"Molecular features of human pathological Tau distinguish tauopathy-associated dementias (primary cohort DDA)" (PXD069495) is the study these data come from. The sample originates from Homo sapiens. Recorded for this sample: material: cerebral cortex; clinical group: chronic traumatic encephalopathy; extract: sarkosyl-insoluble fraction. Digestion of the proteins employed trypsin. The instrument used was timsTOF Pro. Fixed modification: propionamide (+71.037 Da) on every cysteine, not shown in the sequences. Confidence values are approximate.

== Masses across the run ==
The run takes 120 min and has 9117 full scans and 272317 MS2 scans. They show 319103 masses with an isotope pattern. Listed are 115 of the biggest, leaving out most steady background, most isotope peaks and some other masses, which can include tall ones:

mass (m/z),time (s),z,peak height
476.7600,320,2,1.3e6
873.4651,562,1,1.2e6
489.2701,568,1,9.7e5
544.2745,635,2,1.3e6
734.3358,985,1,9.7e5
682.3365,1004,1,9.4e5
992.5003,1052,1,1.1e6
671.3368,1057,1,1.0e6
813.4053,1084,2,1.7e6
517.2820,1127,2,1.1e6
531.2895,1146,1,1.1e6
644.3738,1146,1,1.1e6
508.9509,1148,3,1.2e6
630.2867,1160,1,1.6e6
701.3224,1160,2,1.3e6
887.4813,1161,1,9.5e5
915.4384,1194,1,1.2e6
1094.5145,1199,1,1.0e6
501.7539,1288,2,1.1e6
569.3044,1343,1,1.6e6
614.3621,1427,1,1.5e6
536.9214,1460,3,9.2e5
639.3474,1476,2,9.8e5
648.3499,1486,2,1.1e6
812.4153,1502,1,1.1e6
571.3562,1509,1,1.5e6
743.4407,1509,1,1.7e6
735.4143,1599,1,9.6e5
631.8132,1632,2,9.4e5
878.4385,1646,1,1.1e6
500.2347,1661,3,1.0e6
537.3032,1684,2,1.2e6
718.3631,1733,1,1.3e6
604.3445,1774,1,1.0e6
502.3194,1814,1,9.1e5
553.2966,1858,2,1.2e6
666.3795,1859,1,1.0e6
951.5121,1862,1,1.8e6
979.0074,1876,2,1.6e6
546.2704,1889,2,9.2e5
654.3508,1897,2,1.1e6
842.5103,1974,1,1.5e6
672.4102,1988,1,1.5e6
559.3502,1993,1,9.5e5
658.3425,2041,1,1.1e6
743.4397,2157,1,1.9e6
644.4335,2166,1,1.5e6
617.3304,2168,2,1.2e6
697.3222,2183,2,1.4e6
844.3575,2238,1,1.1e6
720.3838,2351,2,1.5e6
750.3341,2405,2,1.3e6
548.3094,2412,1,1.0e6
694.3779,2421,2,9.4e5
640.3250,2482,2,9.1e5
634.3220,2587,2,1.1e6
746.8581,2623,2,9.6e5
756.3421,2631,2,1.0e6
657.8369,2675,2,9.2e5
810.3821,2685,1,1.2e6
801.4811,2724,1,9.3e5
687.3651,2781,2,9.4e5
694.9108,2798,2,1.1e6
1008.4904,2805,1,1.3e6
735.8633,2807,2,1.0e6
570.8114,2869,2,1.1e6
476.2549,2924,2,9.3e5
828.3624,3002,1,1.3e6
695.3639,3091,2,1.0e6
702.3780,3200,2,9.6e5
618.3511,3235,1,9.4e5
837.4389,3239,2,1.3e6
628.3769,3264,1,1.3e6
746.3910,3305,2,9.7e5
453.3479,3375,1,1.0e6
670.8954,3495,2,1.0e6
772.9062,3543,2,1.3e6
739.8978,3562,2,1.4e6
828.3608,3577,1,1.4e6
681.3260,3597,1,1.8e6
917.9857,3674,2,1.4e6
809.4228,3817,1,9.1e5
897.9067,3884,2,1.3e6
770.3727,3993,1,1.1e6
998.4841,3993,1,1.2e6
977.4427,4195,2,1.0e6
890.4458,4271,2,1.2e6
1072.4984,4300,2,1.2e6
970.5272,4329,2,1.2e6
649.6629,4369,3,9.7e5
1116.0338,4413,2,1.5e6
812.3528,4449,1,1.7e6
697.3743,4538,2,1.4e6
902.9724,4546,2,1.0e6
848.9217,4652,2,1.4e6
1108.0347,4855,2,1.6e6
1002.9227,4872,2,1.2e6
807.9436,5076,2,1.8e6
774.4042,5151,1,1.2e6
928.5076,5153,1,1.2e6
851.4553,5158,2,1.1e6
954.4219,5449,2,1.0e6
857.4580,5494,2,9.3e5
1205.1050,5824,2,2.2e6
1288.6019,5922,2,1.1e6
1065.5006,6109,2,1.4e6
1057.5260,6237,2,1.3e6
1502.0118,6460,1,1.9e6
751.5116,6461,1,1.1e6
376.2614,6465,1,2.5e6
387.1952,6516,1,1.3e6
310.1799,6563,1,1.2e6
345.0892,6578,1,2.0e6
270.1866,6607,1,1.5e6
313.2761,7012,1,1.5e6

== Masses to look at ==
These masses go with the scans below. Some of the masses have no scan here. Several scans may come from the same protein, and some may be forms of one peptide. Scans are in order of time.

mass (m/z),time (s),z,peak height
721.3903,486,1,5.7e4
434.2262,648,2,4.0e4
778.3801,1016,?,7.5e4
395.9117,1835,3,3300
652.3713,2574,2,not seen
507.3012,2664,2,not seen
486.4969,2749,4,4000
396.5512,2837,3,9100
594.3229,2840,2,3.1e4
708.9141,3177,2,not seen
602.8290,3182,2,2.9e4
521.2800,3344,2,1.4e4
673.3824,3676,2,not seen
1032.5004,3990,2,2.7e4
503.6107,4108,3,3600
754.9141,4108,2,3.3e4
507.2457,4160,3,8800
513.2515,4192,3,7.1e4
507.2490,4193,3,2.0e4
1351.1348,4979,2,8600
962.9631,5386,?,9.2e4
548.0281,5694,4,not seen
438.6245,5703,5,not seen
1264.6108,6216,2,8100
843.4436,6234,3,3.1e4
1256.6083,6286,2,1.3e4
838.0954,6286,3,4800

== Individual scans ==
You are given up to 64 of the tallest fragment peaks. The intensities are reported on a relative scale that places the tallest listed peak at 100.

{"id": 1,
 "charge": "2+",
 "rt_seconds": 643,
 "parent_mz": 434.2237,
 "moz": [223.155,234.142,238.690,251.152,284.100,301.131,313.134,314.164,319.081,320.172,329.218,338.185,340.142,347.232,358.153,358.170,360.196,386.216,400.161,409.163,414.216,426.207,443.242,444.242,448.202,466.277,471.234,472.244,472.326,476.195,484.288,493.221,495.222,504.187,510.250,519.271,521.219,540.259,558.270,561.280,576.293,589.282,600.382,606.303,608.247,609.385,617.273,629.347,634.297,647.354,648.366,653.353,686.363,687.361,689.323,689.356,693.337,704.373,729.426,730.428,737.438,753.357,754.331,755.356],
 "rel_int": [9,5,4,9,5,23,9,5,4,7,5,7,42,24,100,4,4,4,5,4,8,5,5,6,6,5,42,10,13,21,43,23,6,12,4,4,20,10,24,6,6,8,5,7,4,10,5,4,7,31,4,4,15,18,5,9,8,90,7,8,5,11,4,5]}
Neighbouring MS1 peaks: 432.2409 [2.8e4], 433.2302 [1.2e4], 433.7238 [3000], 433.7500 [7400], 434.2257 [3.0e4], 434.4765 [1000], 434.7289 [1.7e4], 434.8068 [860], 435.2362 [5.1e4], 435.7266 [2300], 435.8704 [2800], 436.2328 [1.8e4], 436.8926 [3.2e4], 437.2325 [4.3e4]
Interpreted peaks:
y2 234.142
y3 347.232
y4 484.288
y5 647.354
y6 704.373
b4 521.219
b5 634.297
y3-H2O 329.218
y4-H2O 466.277
y5-H2O 629.347
y6-H2O 686.363
a4 493.221
a5 606.303
internal HIS-H2O 320.172
internal HIS 338.185
internal GYH 358.153
internal YHI 414.216
internal GYHI 471.234
Proposed sequence: YGYHISK, 0.99

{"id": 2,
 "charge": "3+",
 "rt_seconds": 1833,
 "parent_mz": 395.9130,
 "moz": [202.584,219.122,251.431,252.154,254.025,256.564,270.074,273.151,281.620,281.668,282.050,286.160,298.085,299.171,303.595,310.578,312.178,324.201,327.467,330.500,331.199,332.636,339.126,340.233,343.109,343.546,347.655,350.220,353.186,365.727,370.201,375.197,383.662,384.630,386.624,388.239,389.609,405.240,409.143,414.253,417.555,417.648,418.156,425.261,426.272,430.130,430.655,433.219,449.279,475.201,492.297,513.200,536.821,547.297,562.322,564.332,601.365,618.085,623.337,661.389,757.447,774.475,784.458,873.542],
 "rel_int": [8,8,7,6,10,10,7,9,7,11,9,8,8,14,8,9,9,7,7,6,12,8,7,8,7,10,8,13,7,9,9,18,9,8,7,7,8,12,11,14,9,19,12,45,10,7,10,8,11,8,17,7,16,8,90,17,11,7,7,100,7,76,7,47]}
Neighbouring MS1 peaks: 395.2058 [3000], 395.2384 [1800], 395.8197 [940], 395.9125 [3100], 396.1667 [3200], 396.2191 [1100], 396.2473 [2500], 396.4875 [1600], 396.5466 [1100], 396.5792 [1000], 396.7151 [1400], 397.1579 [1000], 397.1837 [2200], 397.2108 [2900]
Interpreted peaks:
y2 312.178
y3 425.261
y4 562.322
y4++ 281.668
y5 661.389
y5++ 331.199
y6 774.475
y7 873.542
y9++ 536.821
y4-NH3++ 273.151
y6-NH3 757.447
internal AQV 299.171
internal LVH 350.220
Proposed sequence: IAQVLVHLHR, 0.99

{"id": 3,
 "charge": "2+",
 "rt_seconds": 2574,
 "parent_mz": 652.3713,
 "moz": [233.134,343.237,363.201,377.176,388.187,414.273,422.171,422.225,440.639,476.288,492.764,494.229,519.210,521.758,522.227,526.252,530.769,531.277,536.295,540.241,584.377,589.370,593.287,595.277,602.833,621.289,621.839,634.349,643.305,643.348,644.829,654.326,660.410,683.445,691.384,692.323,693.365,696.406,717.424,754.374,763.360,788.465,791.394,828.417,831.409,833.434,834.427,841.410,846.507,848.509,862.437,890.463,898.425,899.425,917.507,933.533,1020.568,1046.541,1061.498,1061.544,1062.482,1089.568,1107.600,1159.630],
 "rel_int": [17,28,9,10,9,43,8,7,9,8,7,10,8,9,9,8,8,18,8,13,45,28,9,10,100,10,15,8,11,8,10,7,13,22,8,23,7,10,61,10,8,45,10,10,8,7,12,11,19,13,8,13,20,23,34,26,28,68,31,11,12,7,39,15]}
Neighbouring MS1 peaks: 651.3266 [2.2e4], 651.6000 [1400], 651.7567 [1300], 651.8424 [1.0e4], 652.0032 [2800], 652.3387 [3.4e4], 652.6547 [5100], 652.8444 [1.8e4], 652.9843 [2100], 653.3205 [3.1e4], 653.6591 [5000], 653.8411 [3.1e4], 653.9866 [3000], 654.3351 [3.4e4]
Interpreted peaks:
y3 343.237
y4 414.273
y6 584.377
y7 683.445
y8 846.507
y9 933.533
y10 1020.568
y11 1107.600
y12++ 602.833
b6 621.289
b8 791.394
b9 890.463
Proposed sequence: VPSSSYVAVAPVK, 0.99

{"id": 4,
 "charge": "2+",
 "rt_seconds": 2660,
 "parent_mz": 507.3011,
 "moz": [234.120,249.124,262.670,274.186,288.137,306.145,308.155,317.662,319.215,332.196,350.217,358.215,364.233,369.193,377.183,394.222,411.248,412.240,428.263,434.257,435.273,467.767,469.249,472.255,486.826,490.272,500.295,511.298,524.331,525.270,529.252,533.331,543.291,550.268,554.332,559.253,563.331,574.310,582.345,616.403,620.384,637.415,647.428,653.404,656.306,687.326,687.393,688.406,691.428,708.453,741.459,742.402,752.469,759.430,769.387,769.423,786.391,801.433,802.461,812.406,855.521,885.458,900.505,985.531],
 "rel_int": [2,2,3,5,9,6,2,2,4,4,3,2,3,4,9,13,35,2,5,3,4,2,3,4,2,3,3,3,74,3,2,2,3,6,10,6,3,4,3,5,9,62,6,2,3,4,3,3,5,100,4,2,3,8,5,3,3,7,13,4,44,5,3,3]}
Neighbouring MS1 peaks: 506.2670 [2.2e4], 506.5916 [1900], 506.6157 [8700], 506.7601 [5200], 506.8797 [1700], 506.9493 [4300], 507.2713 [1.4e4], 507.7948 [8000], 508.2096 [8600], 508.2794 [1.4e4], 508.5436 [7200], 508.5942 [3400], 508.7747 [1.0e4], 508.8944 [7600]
Interpreted peaks:
y2 274.186
y3 411.248
y4 524.331
y4++ 262.670
y5 637.415
y5++ 319.215
y6 708.453
y7 855.521
y7++ 428.263
b3 306.145
b4 377.183
b5 490.272
y3-NH3 394.222
y5-NH3 620.384
y6-NH3 691.428
b3-H2O 288.137
b5-H2O 472.255
internal TF 249.124
internal FAI 332.196
internal LHV 350.217
internal ILH 364.233
internal AILH 435.273
Proposed sequence: GTFAILHVR, 0.99

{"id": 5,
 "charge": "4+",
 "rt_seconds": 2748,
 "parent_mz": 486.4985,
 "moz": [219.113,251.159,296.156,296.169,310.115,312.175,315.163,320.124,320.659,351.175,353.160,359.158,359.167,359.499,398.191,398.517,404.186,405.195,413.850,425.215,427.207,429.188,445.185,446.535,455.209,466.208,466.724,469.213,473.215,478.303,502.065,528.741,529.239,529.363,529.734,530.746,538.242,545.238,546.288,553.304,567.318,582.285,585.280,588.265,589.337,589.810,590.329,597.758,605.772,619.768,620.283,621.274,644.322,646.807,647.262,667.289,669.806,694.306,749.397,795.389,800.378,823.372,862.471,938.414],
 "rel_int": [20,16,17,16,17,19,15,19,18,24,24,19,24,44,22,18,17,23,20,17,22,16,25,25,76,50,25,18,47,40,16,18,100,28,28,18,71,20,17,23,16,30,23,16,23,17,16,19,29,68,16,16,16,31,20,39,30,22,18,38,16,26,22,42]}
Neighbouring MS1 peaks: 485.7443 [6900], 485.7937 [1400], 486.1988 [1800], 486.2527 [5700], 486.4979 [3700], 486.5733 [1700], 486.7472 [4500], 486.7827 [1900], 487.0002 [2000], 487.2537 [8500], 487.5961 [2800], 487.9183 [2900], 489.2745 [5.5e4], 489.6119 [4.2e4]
Interpreted peaks: nothing assigned
Proposed sequence: unknown

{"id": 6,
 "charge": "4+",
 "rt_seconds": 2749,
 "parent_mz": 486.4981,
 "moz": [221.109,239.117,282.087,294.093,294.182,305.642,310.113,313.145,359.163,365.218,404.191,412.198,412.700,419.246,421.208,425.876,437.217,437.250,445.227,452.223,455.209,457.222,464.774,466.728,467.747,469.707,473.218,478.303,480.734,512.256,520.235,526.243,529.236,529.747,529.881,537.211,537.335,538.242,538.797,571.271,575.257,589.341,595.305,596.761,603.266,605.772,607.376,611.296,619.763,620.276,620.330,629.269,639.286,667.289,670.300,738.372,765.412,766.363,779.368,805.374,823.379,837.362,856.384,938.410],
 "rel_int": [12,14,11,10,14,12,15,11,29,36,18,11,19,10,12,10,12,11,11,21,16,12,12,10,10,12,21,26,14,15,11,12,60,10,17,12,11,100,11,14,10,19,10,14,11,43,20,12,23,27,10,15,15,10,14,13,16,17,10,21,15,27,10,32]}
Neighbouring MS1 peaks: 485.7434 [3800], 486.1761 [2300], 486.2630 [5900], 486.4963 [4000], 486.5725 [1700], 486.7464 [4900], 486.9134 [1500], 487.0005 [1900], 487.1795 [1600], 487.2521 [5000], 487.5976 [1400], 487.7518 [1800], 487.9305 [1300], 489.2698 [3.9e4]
Interpreted peaks:
y2 294.182
y3 365.218
y4 478.303
y12+++ 445.227
b2 239.117
b4 473.218
b5++ 305.642
b6 667.289
b7 766.363
b8 823.379
b8++ 412.198
b9++ 480.734
b10++ 538.242
b10+++ 359.163
b11++ 619.763
y5-NH3 589.341
b4-H2O 455.209
b8-H2O 805.374
b10-H2O++ 529.236
a7 738.372
internal GHD 310.113
Proposed sequence: HTSFHGVGHDYVQLAFK, 0.99

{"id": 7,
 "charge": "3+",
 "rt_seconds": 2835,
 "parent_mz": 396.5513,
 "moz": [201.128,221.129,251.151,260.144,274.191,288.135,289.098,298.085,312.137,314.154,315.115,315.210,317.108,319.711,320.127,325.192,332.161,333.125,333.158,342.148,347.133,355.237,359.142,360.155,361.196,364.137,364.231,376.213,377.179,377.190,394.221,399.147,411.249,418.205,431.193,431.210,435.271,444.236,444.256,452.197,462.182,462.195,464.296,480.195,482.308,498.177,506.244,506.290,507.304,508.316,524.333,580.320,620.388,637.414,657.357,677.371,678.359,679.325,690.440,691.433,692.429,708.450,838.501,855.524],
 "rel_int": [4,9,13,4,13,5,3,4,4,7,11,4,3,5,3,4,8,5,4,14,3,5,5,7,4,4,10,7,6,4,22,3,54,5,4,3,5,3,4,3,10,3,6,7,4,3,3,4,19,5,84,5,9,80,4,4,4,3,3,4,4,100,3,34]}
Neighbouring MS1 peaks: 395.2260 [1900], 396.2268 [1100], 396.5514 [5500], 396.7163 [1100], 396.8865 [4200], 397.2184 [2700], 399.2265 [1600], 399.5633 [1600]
Against scan 4, this peptide measures about 174.04 Da heavier. The peaks in common include scan 4's y2, y3, y4, y5, y6 and y7. Shifted by that mass: scan 4's b3 to 480.195 (b4 here).
Interpreted peaks:
y2 274.191
y3 411.249
y4 524.333
y5 637.414
y6 708.450
y7 855.524
y9++ 507.304
b3 333.125
b4 480.195
y3-NH3 394.221
y5-NH3 620.388
y6-NH3 691.433
y7-NH3 838.501
b3-H2O 315.115
b4-H2O 462.182
a4 452.197
internal LH 251.151
internal AILH 435.271
Proposed sequence: CGTFAILHVR, 0.99

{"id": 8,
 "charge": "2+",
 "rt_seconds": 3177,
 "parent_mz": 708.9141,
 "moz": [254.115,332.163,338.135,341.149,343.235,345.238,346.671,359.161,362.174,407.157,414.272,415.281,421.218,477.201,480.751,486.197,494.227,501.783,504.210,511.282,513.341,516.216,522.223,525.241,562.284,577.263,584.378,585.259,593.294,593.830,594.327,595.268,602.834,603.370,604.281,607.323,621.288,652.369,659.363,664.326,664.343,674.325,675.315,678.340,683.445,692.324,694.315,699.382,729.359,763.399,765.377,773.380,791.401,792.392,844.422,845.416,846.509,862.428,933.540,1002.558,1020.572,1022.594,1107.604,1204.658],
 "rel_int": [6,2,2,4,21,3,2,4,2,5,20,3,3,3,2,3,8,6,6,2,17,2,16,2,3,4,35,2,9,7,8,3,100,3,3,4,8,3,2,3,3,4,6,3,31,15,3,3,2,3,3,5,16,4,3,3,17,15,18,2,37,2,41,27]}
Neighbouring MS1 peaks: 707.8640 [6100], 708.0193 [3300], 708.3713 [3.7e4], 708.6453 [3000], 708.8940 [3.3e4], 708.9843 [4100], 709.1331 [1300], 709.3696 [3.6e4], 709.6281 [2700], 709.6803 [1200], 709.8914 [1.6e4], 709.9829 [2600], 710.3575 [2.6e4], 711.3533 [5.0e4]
Against scan 3, the neutral mass is about 113.09 Da heavier. The peaks in common include that scan's y4, y6, y7, y8, y9, y10, y11 and y12++.
Interpreted peaks:
y3 343.235
y4 414.272
y5 513.341
y6 584.378
y7 683.445
y8 846.509
y9 933.540
y10 1020.572
y11 1107.604
y12 1204.658
y12++ 602.834
y13++ 652.369
y10-H2O 1002.558
y10-H2O++ 501.783
y12-H2O++ 593.830
internal SSY 338.135
internal PSSSY 522.223
internal PSSSYV 621.288
y12-H2O++ iso1 594.327
Proposed sequence: LVPSSSYVAVAPVK, 0.99

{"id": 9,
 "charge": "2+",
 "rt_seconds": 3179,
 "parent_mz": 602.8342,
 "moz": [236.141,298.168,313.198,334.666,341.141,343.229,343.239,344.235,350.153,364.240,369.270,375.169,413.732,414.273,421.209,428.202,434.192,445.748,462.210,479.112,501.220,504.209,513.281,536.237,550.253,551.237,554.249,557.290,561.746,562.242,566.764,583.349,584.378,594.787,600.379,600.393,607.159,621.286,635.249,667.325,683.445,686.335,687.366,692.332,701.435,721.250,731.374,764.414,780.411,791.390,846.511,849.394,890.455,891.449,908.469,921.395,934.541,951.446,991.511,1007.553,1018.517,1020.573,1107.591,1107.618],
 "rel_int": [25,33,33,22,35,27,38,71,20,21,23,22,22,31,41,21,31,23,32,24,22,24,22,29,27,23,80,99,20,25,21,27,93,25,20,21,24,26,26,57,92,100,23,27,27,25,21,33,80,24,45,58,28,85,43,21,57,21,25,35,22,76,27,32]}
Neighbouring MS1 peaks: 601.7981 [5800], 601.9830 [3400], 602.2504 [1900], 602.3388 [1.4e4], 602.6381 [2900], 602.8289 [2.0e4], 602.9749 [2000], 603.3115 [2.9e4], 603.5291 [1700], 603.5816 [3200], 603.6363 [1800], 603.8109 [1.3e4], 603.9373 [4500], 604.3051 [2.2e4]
Compared with scan 3, this peptide measures about 99.07 Da lighter. Shared peaks include scan 3's y3, y4, y6, y7, y8, y10 and y11. Moved by the same mass: that scan's b8 to 692.332 (b7 here), b9 to 791.390 (b8 here).
Interpreted peaks:
y3 343.239
y4 414.273
y6 584.378
y7 683.445
y8 846.511
y10 1020.573
y11 1107.618
b6 621.286
b7 692.332
b8 791.390
b4-H2O 341.141
b5-H2O 504.209
internal SYVA 421.209
Proposed sequence: PSSSYVAVAPVK, 0.99

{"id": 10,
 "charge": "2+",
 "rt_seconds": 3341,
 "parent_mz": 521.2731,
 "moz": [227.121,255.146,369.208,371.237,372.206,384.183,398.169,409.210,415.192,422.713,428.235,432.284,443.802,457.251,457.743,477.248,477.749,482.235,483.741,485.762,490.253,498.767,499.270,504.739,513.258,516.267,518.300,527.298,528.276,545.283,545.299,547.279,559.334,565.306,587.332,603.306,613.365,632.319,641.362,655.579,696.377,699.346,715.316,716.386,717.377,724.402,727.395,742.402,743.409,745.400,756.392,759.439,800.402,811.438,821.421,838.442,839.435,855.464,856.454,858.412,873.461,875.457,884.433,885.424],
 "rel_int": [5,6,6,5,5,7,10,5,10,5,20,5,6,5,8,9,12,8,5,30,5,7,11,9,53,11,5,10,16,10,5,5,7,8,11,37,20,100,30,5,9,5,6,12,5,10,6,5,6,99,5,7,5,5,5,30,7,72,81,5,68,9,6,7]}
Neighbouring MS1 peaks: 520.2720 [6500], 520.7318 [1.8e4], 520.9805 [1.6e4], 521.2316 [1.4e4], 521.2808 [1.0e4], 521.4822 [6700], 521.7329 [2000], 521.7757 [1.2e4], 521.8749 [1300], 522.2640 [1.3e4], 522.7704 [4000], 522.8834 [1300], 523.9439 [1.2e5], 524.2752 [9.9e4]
Interpreted peaks: nothing assigned
Proposed sequence: unknown

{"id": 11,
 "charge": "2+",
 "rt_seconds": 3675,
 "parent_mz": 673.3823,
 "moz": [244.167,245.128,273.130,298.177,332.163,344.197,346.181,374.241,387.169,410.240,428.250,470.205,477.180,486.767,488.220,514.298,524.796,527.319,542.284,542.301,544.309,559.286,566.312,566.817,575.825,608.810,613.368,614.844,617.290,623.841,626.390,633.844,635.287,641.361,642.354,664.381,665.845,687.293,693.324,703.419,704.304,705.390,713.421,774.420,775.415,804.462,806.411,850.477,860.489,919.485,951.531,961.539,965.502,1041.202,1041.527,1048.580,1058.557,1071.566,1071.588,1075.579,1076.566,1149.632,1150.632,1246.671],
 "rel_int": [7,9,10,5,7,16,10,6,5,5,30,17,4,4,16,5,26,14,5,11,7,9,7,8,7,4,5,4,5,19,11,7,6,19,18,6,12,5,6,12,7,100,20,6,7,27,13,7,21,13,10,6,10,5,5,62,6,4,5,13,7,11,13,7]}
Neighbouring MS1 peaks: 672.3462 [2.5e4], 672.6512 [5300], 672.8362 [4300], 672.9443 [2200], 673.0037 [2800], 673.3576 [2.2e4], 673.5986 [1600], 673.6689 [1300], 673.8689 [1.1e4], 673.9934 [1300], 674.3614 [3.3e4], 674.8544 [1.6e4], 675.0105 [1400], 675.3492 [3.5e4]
Interpreted peaks:
y3 374.241
y6 705.390
y7 804.462
y8 951.531
y9 1048.580
y9++ 524.796
y10 1149.632
y11++ 623.841
b3 298.177
b5 542.301
b6 641.361
b10 1071.588
y4-NH3 428.250
y10-H2O++ 566.312
y11-H2O++ 614.844
a6 613.368
parent-H2O++ 664.381
internal PF 245.128
internal PYA 332.163
internal PFV 344.197
internal PYAVQ 559.286
y10-H2O++ iso1 566.817
y10 iso1 1150.632
Proposed sequence: VPTPFVPYAVQK, 0.99

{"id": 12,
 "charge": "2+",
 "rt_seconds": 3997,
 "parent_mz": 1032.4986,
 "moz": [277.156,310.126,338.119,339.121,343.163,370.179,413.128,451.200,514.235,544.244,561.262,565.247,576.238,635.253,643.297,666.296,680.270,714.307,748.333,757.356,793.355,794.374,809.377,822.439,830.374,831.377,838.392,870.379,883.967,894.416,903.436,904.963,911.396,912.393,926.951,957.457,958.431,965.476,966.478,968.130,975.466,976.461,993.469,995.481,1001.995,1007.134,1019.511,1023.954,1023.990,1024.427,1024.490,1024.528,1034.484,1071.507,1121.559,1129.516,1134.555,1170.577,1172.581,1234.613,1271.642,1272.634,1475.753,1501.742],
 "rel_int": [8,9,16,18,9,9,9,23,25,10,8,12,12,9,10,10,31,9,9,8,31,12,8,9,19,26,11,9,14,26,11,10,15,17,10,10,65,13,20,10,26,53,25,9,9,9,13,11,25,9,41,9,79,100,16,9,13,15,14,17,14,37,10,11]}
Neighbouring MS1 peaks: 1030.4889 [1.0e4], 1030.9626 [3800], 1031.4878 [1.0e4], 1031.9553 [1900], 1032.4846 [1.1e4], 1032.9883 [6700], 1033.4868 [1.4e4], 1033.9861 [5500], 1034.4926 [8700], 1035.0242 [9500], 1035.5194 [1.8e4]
Interpreted peaks:
y4 514.235
y7 830.374
y8 958.431
y9 1071.507
y10 1170.577
y11 1271.642
b2 338.119
b3 451.200
b4 565.247
b5 680.270
b6 793.355
b7 894.416
b8 993.469
b10 1234.613
b8-H2O 975.466
b8-NH3 976.461
a2 310.126
a8 965.476
parent-NH3++ 1023.990
internal YI 277.156
internal IND 343.163
parent-NH3++ iso1 1024.490
Proposed sequence: CYINDLTVIQSTQGM(ox)YK, 0.99

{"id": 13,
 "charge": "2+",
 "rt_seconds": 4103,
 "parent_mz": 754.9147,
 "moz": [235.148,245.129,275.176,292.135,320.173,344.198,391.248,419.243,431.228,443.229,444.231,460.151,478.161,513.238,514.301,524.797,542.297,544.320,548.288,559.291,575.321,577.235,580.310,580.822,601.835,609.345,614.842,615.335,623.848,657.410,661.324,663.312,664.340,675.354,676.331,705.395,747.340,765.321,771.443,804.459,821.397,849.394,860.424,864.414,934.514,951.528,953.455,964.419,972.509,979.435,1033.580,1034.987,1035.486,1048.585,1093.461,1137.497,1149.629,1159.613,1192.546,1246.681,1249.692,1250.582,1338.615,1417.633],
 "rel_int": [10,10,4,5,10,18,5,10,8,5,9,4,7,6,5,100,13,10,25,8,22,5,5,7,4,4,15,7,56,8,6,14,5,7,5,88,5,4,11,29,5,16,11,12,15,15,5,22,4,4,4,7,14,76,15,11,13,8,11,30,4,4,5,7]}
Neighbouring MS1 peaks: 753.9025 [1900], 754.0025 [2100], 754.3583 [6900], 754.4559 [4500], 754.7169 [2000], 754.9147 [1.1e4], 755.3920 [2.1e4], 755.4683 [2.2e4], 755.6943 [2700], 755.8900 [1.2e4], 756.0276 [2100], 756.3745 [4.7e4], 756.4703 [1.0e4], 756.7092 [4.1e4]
Relative to scan 11, the neutral mass is about 163.06 Da heavier. The peaks in common include scan 11's y6, y7, y8, y9, y9++, y10 and y11++.
Interpreted peaks:
y2 275.176
y6 705.395
y7 804.459
y8 951.528
y9 1048.585
y9++ 524.797
y10 1149.629
y10++ 575.321
y11 1246.681
y11++ 623.848
y8-NH3 934.514
y11-H2O++ 614.842
y11-NH3++ 615.335
b2-H2O 245.129
b4-H2O 443.229
a2 235.148
internal PFV 344.198
internal VPYA 431.228
internal PTPFV 542.297
internal PYAVQ 559.291
internal PFVPYA 675.354
Proposed sequence: YVPTPFVPYAVQK, 0.99

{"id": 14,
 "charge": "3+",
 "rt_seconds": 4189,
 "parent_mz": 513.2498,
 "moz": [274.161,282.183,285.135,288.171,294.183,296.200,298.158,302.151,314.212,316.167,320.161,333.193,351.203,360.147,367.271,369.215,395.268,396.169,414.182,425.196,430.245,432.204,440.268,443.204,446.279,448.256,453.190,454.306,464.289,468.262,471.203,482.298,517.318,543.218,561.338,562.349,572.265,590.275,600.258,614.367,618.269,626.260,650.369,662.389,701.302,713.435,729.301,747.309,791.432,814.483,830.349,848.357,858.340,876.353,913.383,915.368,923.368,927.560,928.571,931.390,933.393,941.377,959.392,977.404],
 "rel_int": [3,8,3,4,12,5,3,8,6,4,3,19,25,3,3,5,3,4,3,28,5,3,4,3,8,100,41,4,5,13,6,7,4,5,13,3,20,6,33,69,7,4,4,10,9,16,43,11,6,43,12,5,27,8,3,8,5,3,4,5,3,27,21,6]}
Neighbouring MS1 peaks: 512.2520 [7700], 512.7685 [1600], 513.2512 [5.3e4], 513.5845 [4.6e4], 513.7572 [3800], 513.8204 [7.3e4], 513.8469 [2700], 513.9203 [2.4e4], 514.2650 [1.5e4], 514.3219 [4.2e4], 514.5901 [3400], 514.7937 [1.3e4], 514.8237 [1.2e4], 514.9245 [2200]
Interpreted peaks:
y2 294.183
y3 351.203
y4 448.256
y5 561.338
y6 662.389
y7 791.432
b4 471.203
b5 618.269
b6 747.309
b7 876.353
b8 977.404
y3-H2O 333.193
y4-H2O 430.245
b4-H2O 453.190
b5-H2O 600.258
b6-H2O 729.301
b7-H2O 858.340
b8-H2O 959.392
a4 443.204
a5 590.275
a7 848.357
internal FH 285.135
internal PGF 302.151
internal TLPG 369.215
internal FHF 432.204
internal HFEE 543.218
Proposed sequence: EGFHFEETLPGFK, 0.99

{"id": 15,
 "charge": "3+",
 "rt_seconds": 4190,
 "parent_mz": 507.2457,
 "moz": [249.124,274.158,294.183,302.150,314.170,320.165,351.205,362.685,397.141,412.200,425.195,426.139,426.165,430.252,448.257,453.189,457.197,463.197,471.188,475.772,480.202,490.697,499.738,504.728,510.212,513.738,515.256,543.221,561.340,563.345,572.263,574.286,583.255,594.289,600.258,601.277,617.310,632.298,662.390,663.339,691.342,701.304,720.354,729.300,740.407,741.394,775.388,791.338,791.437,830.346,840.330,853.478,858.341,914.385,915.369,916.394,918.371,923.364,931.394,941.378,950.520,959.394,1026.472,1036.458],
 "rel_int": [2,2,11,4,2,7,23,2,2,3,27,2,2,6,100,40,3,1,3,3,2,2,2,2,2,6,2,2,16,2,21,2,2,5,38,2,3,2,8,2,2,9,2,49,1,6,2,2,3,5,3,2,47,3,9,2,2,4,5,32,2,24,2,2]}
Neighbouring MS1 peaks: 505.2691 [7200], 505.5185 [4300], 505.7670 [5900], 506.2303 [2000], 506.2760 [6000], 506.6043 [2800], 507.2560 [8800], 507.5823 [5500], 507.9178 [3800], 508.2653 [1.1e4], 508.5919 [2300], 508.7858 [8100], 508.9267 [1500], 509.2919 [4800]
Against scan 14, the neutral mass is about 18.01 Da lighter. Shared peaks include scan 14's y2, y3, y4, y5, y6 and y7. Shifted by that mass: scan 14's b4 to 453.189, b5 to 600.258, b6 to 729.300, b7 to 858.341, b8 to 959.394.
Interpreted peaks:
y2 294.183
y3 351.205
y4 448.257
y5 561.340
y6 662.390
y7 791.437
b4 453.189
b5 600.258
b6 729.300
b7 858.341
b8 959.394
b8++ 480.202
y10-NH3++ 594.289
b7-H2O 840.330
b8-H2O 941.378
b8-H2O++ 471.188
a4 425.195
a5 572.263
a6 701.304
a7 830.346
a8 931.394
internal PGF 302.150
internal HFEE 543.221
Proposed sequence: (pyro)-EGFHFEETLPGFK, 0.75

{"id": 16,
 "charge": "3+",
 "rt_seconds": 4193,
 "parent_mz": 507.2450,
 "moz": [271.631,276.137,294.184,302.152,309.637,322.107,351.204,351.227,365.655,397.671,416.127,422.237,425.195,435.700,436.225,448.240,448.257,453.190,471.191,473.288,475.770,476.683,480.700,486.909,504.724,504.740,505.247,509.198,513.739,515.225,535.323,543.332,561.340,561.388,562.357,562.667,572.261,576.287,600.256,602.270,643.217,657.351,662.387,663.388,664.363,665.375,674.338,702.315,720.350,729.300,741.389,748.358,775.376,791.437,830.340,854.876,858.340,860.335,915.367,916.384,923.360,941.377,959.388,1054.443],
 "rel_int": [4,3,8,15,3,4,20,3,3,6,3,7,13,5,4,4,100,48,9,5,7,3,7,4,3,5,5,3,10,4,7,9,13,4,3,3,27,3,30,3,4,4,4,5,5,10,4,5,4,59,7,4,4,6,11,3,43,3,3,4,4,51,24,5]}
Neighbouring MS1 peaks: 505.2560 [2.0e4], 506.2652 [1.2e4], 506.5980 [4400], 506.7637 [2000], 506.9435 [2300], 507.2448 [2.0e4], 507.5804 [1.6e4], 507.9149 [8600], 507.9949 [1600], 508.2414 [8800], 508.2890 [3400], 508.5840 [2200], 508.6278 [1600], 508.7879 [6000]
Compared with scan 14, the neutral mass is about 18.01 Da lighter. The peaks in common include that scan's y2, y3, y4, y5, y6 and y7. Shifted by that mass: that scan's b4 to 453.190, b5 to 600.256, b6 to 729.300, b7 to 858.340, b8 to 959.388.
Interpreted peaks:
y2 294.184
y3 351.204
y4 448.257
y5 561.340
y6 662.387
y7 791.437
b4 453.190
b5 600.256
b6 729.300
b7 858.340
b8 959.388
b8-H2O 941.377
b8-H2O++ 471.191
a4 425.195
a5 572.261
internal PGF 302.152
Proposed sequence: (pyro)-EGFHFEETLPGFK, 0.70

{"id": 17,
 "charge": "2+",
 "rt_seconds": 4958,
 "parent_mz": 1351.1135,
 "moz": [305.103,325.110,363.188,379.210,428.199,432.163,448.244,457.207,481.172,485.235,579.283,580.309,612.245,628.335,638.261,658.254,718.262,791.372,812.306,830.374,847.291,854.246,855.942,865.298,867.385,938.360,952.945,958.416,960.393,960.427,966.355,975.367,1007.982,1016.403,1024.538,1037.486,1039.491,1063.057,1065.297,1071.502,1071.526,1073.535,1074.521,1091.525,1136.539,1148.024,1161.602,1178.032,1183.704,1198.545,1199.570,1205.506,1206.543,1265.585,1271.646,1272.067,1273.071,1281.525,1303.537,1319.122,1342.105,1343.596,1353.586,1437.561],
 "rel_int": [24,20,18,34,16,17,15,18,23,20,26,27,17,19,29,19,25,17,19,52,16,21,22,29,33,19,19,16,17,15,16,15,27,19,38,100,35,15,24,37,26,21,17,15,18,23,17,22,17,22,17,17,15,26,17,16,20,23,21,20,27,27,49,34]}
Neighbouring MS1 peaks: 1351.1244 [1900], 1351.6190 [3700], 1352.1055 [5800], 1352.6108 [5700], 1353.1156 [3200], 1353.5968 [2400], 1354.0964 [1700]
Compared with scan 12, this peptide measures about 637.23 Da heavier. Recurring here: that scan's y7, y8, y9 and y11. Moved by the same mass: scan 12's b2 to 975.367 (b9 here).
Interpreted peaks:
y3 457.207
y7 830.374
y8 958.416
y9 1071.526
y11 1271.646
y21++ 1198.545
y22++ 1272.067
b7 638.261
b8 812.306
b9 975.367
parent-CH4SO++ 1319.122
parent-H2O++ 1342.105
Proposed sequence: SAM(ox)GAGFCYINDLTVIQSTQGM(ox)YK, 0.90

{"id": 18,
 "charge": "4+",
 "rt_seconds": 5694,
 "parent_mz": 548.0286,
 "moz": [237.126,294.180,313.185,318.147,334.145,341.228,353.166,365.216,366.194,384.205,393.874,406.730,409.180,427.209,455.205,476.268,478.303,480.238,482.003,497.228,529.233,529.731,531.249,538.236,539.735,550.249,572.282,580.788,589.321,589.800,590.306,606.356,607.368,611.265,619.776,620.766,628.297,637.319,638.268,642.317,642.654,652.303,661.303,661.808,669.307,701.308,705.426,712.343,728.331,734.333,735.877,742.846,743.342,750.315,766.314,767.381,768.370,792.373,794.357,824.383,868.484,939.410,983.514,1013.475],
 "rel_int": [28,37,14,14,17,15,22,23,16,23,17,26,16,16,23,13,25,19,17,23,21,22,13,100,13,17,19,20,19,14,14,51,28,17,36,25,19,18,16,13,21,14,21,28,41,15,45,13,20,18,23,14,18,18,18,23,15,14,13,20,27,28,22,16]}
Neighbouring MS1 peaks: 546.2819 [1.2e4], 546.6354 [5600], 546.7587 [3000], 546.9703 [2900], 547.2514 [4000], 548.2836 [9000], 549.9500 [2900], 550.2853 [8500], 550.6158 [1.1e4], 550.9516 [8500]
Compared with scan 6, the neutral mass is about 246.12 Da heavier. The peaks in common include scan 6's y2, y3 and y4. Shifted by that mass, divided by the ion's charge: that scan's b10++ to 661.303 (b12++ here).
Interpreted peaks:
y2 294.180
y3 365.216
y4 478.303
y5 606.356
y6 705.426
y7 868.484
y8 983.514
y13++ 735.877
b3 384.205
b5 572.282
b12++ 661.303
b13++ 742.846
b14++ 792.373
y10-NH3++ 580.788
b3-H2O 366.194
b12-H2O++ 652.303
b18-NH3++ 1013.475
internal QLA 313.185
internal VGHD 409.180
b12++ iso1 661.808
b13++ iso1 743.342
Proposed sequence: FVHTSFHGVGHDYVQLAFK, 0.99

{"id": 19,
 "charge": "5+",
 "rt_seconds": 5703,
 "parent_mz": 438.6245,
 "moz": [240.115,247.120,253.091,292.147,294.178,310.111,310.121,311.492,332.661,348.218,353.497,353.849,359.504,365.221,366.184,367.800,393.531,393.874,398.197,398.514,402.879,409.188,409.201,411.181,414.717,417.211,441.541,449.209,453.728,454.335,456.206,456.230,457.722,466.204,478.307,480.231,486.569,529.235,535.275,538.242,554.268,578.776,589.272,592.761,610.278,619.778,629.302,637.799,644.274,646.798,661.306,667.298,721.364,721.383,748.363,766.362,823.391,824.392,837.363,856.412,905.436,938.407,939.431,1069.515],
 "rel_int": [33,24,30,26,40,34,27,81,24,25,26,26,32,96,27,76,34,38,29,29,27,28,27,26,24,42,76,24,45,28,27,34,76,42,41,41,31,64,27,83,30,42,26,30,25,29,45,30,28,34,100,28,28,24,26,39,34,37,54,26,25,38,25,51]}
Same neutral mass as scan 18, at another charge and at about the same time. Shared peaks include that scan's b12++, y2, y3 and y4.
Interpreted peaks:
y2 294.178
y3 365.221
y4 478.307
b7 856.412
b10 1069.515
b10++ 535.275
b12++ 661.306
b5-H2O 554.268
Proposed sequence: FVHTSFHGVGHDYVQLAFK, 0.90

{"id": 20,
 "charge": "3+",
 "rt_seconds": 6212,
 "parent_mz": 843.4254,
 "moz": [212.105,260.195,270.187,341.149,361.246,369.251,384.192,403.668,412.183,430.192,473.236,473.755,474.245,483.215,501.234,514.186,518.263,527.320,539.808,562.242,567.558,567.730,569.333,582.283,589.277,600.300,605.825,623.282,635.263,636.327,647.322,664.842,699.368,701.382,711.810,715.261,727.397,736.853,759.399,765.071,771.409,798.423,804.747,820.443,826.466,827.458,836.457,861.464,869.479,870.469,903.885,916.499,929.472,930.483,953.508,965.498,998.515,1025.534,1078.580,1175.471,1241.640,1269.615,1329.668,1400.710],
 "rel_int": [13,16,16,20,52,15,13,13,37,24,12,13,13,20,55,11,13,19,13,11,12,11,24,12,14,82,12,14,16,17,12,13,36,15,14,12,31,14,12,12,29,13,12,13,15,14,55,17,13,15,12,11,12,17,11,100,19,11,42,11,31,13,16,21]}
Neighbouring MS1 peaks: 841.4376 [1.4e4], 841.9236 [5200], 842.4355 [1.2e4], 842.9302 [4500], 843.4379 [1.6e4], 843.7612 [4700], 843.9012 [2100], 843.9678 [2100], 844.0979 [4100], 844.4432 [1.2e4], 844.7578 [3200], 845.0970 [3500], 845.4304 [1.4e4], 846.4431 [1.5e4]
Interpreted peaks:
y2 260.195
y3 361.246
y7 836.457
y8 965.498
y9 1078.580
y10 1241.640
y11++ 664.842
b5 430.192
b6 501.234
b7 600.300
b8 699.368
b9 798.423
b10 869.479
b11 998.515
y8-H2O++ 474.245
b4-H2O 341.149
b5-H2O 412.183
b6-H2O 483.215
b7-H2O 582.283
b14-H2O 1269.615
a6 473.236
internal AVVV 369.251
Proposed sequence: DGVSAAVVVAEMASYLETM(ox)NITLK, 0.99

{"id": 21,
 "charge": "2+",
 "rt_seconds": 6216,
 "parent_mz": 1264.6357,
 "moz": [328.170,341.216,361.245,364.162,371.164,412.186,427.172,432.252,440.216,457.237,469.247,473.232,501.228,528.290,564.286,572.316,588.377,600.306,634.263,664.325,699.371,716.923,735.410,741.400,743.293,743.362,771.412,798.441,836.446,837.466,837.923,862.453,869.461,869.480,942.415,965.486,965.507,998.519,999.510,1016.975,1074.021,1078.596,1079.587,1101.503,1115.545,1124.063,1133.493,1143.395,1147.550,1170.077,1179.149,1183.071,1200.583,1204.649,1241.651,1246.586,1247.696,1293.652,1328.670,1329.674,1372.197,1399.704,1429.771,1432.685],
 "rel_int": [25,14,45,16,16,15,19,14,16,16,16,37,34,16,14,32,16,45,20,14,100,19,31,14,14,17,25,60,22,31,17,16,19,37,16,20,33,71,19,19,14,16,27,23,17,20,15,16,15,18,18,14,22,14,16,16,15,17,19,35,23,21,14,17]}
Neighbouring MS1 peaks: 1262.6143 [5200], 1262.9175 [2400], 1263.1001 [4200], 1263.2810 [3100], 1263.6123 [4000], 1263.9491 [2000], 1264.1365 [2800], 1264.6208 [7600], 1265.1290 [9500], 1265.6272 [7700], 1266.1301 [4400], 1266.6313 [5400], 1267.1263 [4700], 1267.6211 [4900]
Same neutral mass as scan 20, in a different charge state and at about the same time. Shared peaks include scan 20's b9, b10, b11, y3, y7, y8, y9 and y10.
Interpreted peaks:
y3 361.245
y5 588.377
y6 735.410
y7 836.446
y8 965.507
y9 1078.596
y10 1241.651
y11 1328.670
y12 1399.704
b6 501.228
b7 600.306
b8 699.371
b9 798.441
b10 869.480
b11 998.519
b13 1200.583
y22-NH3++ 1170.077
b5-H2O 412.186
b15-H2O 1432.685
Proposed sequence: DGVSAAVVVAEMASYLETM(ox)NITLK, 0.99

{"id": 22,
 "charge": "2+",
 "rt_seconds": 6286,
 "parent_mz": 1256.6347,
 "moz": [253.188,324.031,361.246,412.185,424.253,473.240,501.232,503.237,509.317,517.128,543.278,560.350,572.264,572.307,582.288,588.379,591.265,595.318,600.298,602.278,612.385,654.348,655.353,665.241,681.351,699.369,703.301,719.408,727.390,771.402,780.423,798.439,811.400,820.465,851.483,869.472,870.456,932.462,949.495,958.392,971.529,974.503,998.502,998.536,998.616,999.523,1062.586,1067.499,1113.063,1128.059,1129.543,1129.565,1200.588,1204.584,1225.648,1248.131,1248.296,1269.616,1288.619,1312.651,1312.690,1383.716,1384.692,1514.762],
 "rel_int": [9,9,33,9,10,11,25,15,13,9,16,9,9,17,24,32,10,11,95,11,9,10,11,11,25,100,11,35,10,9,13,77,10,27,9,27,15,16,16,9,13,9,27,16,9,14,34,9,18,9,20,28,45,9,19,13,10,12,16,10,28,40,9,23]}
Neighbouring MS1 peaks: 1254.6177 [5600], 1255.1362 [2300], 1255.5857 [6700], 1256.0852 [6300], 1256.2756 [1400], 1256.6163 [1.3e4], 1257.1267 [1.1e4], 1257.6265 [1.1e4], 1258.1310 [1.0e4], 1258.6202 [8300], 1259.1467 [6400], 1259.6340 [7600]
Against scan 20, this peptide measures about 16.00 Da lighter. Recurring here: that scan's b6, b7, b8, b9, b10, b11 and y3. Shifted by that mass: that scan's y7 to 820.465, y8 to 949.495, y9 to 1062.586, y10 to 1225.648.
Interpreted peaks:
y3 361.246
y5 588.379
y6 719.408
y7 820.465
y8 949.495
y9 1062.586
y10 1225.648
y11 1312.690
y12 1383.716
y13 1514.762
b6 501.232
b7 600.298
b8 699.369
b9 798.439
b10 869.472
b11 998.502
b12 1129.565
b13 1200.588
y8-NH3 932.462
b5-H2O 412.185
b7-H2O 582.288
b8-H2O 681.351
b9-H2O 780.423
b14-H2O 1269.616
a7 572.307
parent-NH3++ 1248.131
Proposed sequence: DGVSAAVVVAEMASYLETMNITLK, 0.99

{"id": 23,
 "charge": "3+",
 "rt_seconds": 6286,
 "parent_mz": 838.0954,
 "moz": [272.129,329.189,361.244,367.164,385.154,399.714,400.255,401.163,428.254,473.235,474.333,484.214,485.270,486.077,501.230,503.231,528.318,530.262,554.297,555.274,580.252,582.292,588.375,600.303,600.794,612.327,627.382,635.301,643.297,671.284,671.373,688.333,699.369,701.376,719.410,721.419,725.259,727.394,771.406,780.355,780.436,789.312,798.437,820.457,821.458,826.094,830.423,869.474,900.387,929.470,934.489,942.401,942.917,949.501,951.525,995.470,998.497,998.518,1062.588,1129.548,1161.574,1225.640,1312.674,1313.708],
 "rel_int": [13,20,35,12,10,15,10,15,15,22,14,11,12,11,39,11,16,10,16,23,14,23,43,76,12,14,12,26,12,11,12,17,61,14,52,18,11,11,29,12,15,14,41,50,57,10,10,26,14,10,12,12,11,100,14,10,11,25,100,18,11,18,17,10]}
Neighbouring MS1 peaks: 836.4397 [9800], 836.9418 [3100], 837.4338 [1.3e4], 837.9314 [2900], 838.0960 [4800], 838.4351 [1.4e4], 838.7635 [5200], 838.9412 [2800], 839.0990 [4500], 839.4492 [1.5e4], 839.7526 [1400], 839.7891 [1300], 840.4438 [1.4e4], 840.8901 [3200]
Same neutral mass as scan 22, at another charge and at about the same time. Shared peaks include scan 22's y3, y5, y6, y7, y8, y9, y10 and y11.
Interpreted peaks:
y3 361.244
y4 474.333
y5 588.375
y6 719.410
y7 820.457
y8 949.501
y9 1062.588
y10 1225.640
y11 1312.674
b3 272.129
b6 501.230
b7 600.303
b8 699.369
b9 798.437
b10 869.474
b11 998.518
b12 1129.548
b7-H2O 582.292
b9-H2O 780.436
a6 473.235
a8 671.373
Proposed sequence: DGVSAAVVVAEMASYLETMNITLK, 0.99

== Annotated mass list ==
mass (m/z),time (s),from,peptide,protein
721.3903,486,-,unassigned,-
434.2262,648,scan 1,YGYHISK,PGM2L1
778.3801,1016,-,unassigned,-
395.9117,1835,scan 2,IAQVLVHLHR,NAPG
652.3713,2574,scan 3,VPSSSYVAVAPVK,ATP2B4 (or a close relative)
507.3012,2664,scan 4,GTFAILHVR,PGM2L1
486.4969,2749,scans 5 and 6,HTSFHGVGHDYVQLAFK,PGM2L1
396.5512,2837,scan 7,CGTFAILHVR,PGM2L1
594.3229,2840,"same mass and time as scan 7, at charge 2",CGTFAILHVR,PGM2L1
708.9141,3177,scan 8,LVPSSSYVAVAPVK,ATP2B4 (or a close relative)
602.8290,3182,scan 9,PSSSYVAVAPVK,ATP2B4 (or a close relative)
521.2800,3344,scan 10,unassigned,-
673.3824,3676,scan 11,VPTPFVPYAVQK,PGM2L1
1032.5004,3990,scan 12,CYINDLTVIQSTQGM(ox)YK,PGM2L1
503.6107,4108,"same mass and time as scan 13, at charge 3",YVPTPFVPYAVQK,PGM2L1
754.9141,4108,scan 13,YVPTPFVPYAVQK,PGM2L1
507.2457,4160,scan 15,(pyro)-EGFHFEETLPGFK (uncertain),"PGM2L1, if the peptide is right"
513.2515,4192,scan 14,EGFHFEETLPGFK,PGM2L1
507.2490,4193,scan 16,(pyro)-EGFHFEETLPGFK (uncertain),"PGM2L1, if the peptide is right"
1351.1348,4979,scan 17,SAM(ox)GAGFCYINDLTVIQSTQGM(ox)YK,PGM2L1
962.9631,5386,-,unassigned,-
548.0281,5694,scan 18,FVHTSFHGVGHDYVQLAFK,PGM2L1
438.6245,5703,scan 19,FVHTSFHGVGHDYVQLAFK,PGM2L1
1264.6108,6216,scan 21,DGVSAAVVVAEMASYLETM(ox)NITLK,PGM2L1
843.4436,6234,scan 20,DGVSAAVVVAEMASYLETM(ox)NITLK,PGM2L1
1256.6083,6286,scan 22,DGVSAAVVVAEMASYLETMNITLK,PGM2L1
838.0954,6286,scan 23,DGVSAAVVVAEMASYLETMNITLK,PGM2L1

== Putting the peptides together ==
- Scans 1, 4, 6, 7, 11, 12, 13, 14, 17, 18, 19, 20, 21, 22 and 23: 11 peptides of Glucose 1,6-bisphosphate synthase (PGM2L1, Q6PCE3). These scans cover residues 74-97, 151-163, 260-278, 401-413, 449-472, 482-488 and 520-529 of its 622 residues. Scans 15 and 16 may belong here too.
- Scans 3, 8 and 9: 3 peptides of Isoform XA of Plasma membrane calcium-transporting ATPase 4 (ATP2B4, P23634-2). These scans cover residues 1133-1146 of its 1170 residues. Each could also come from a close relative.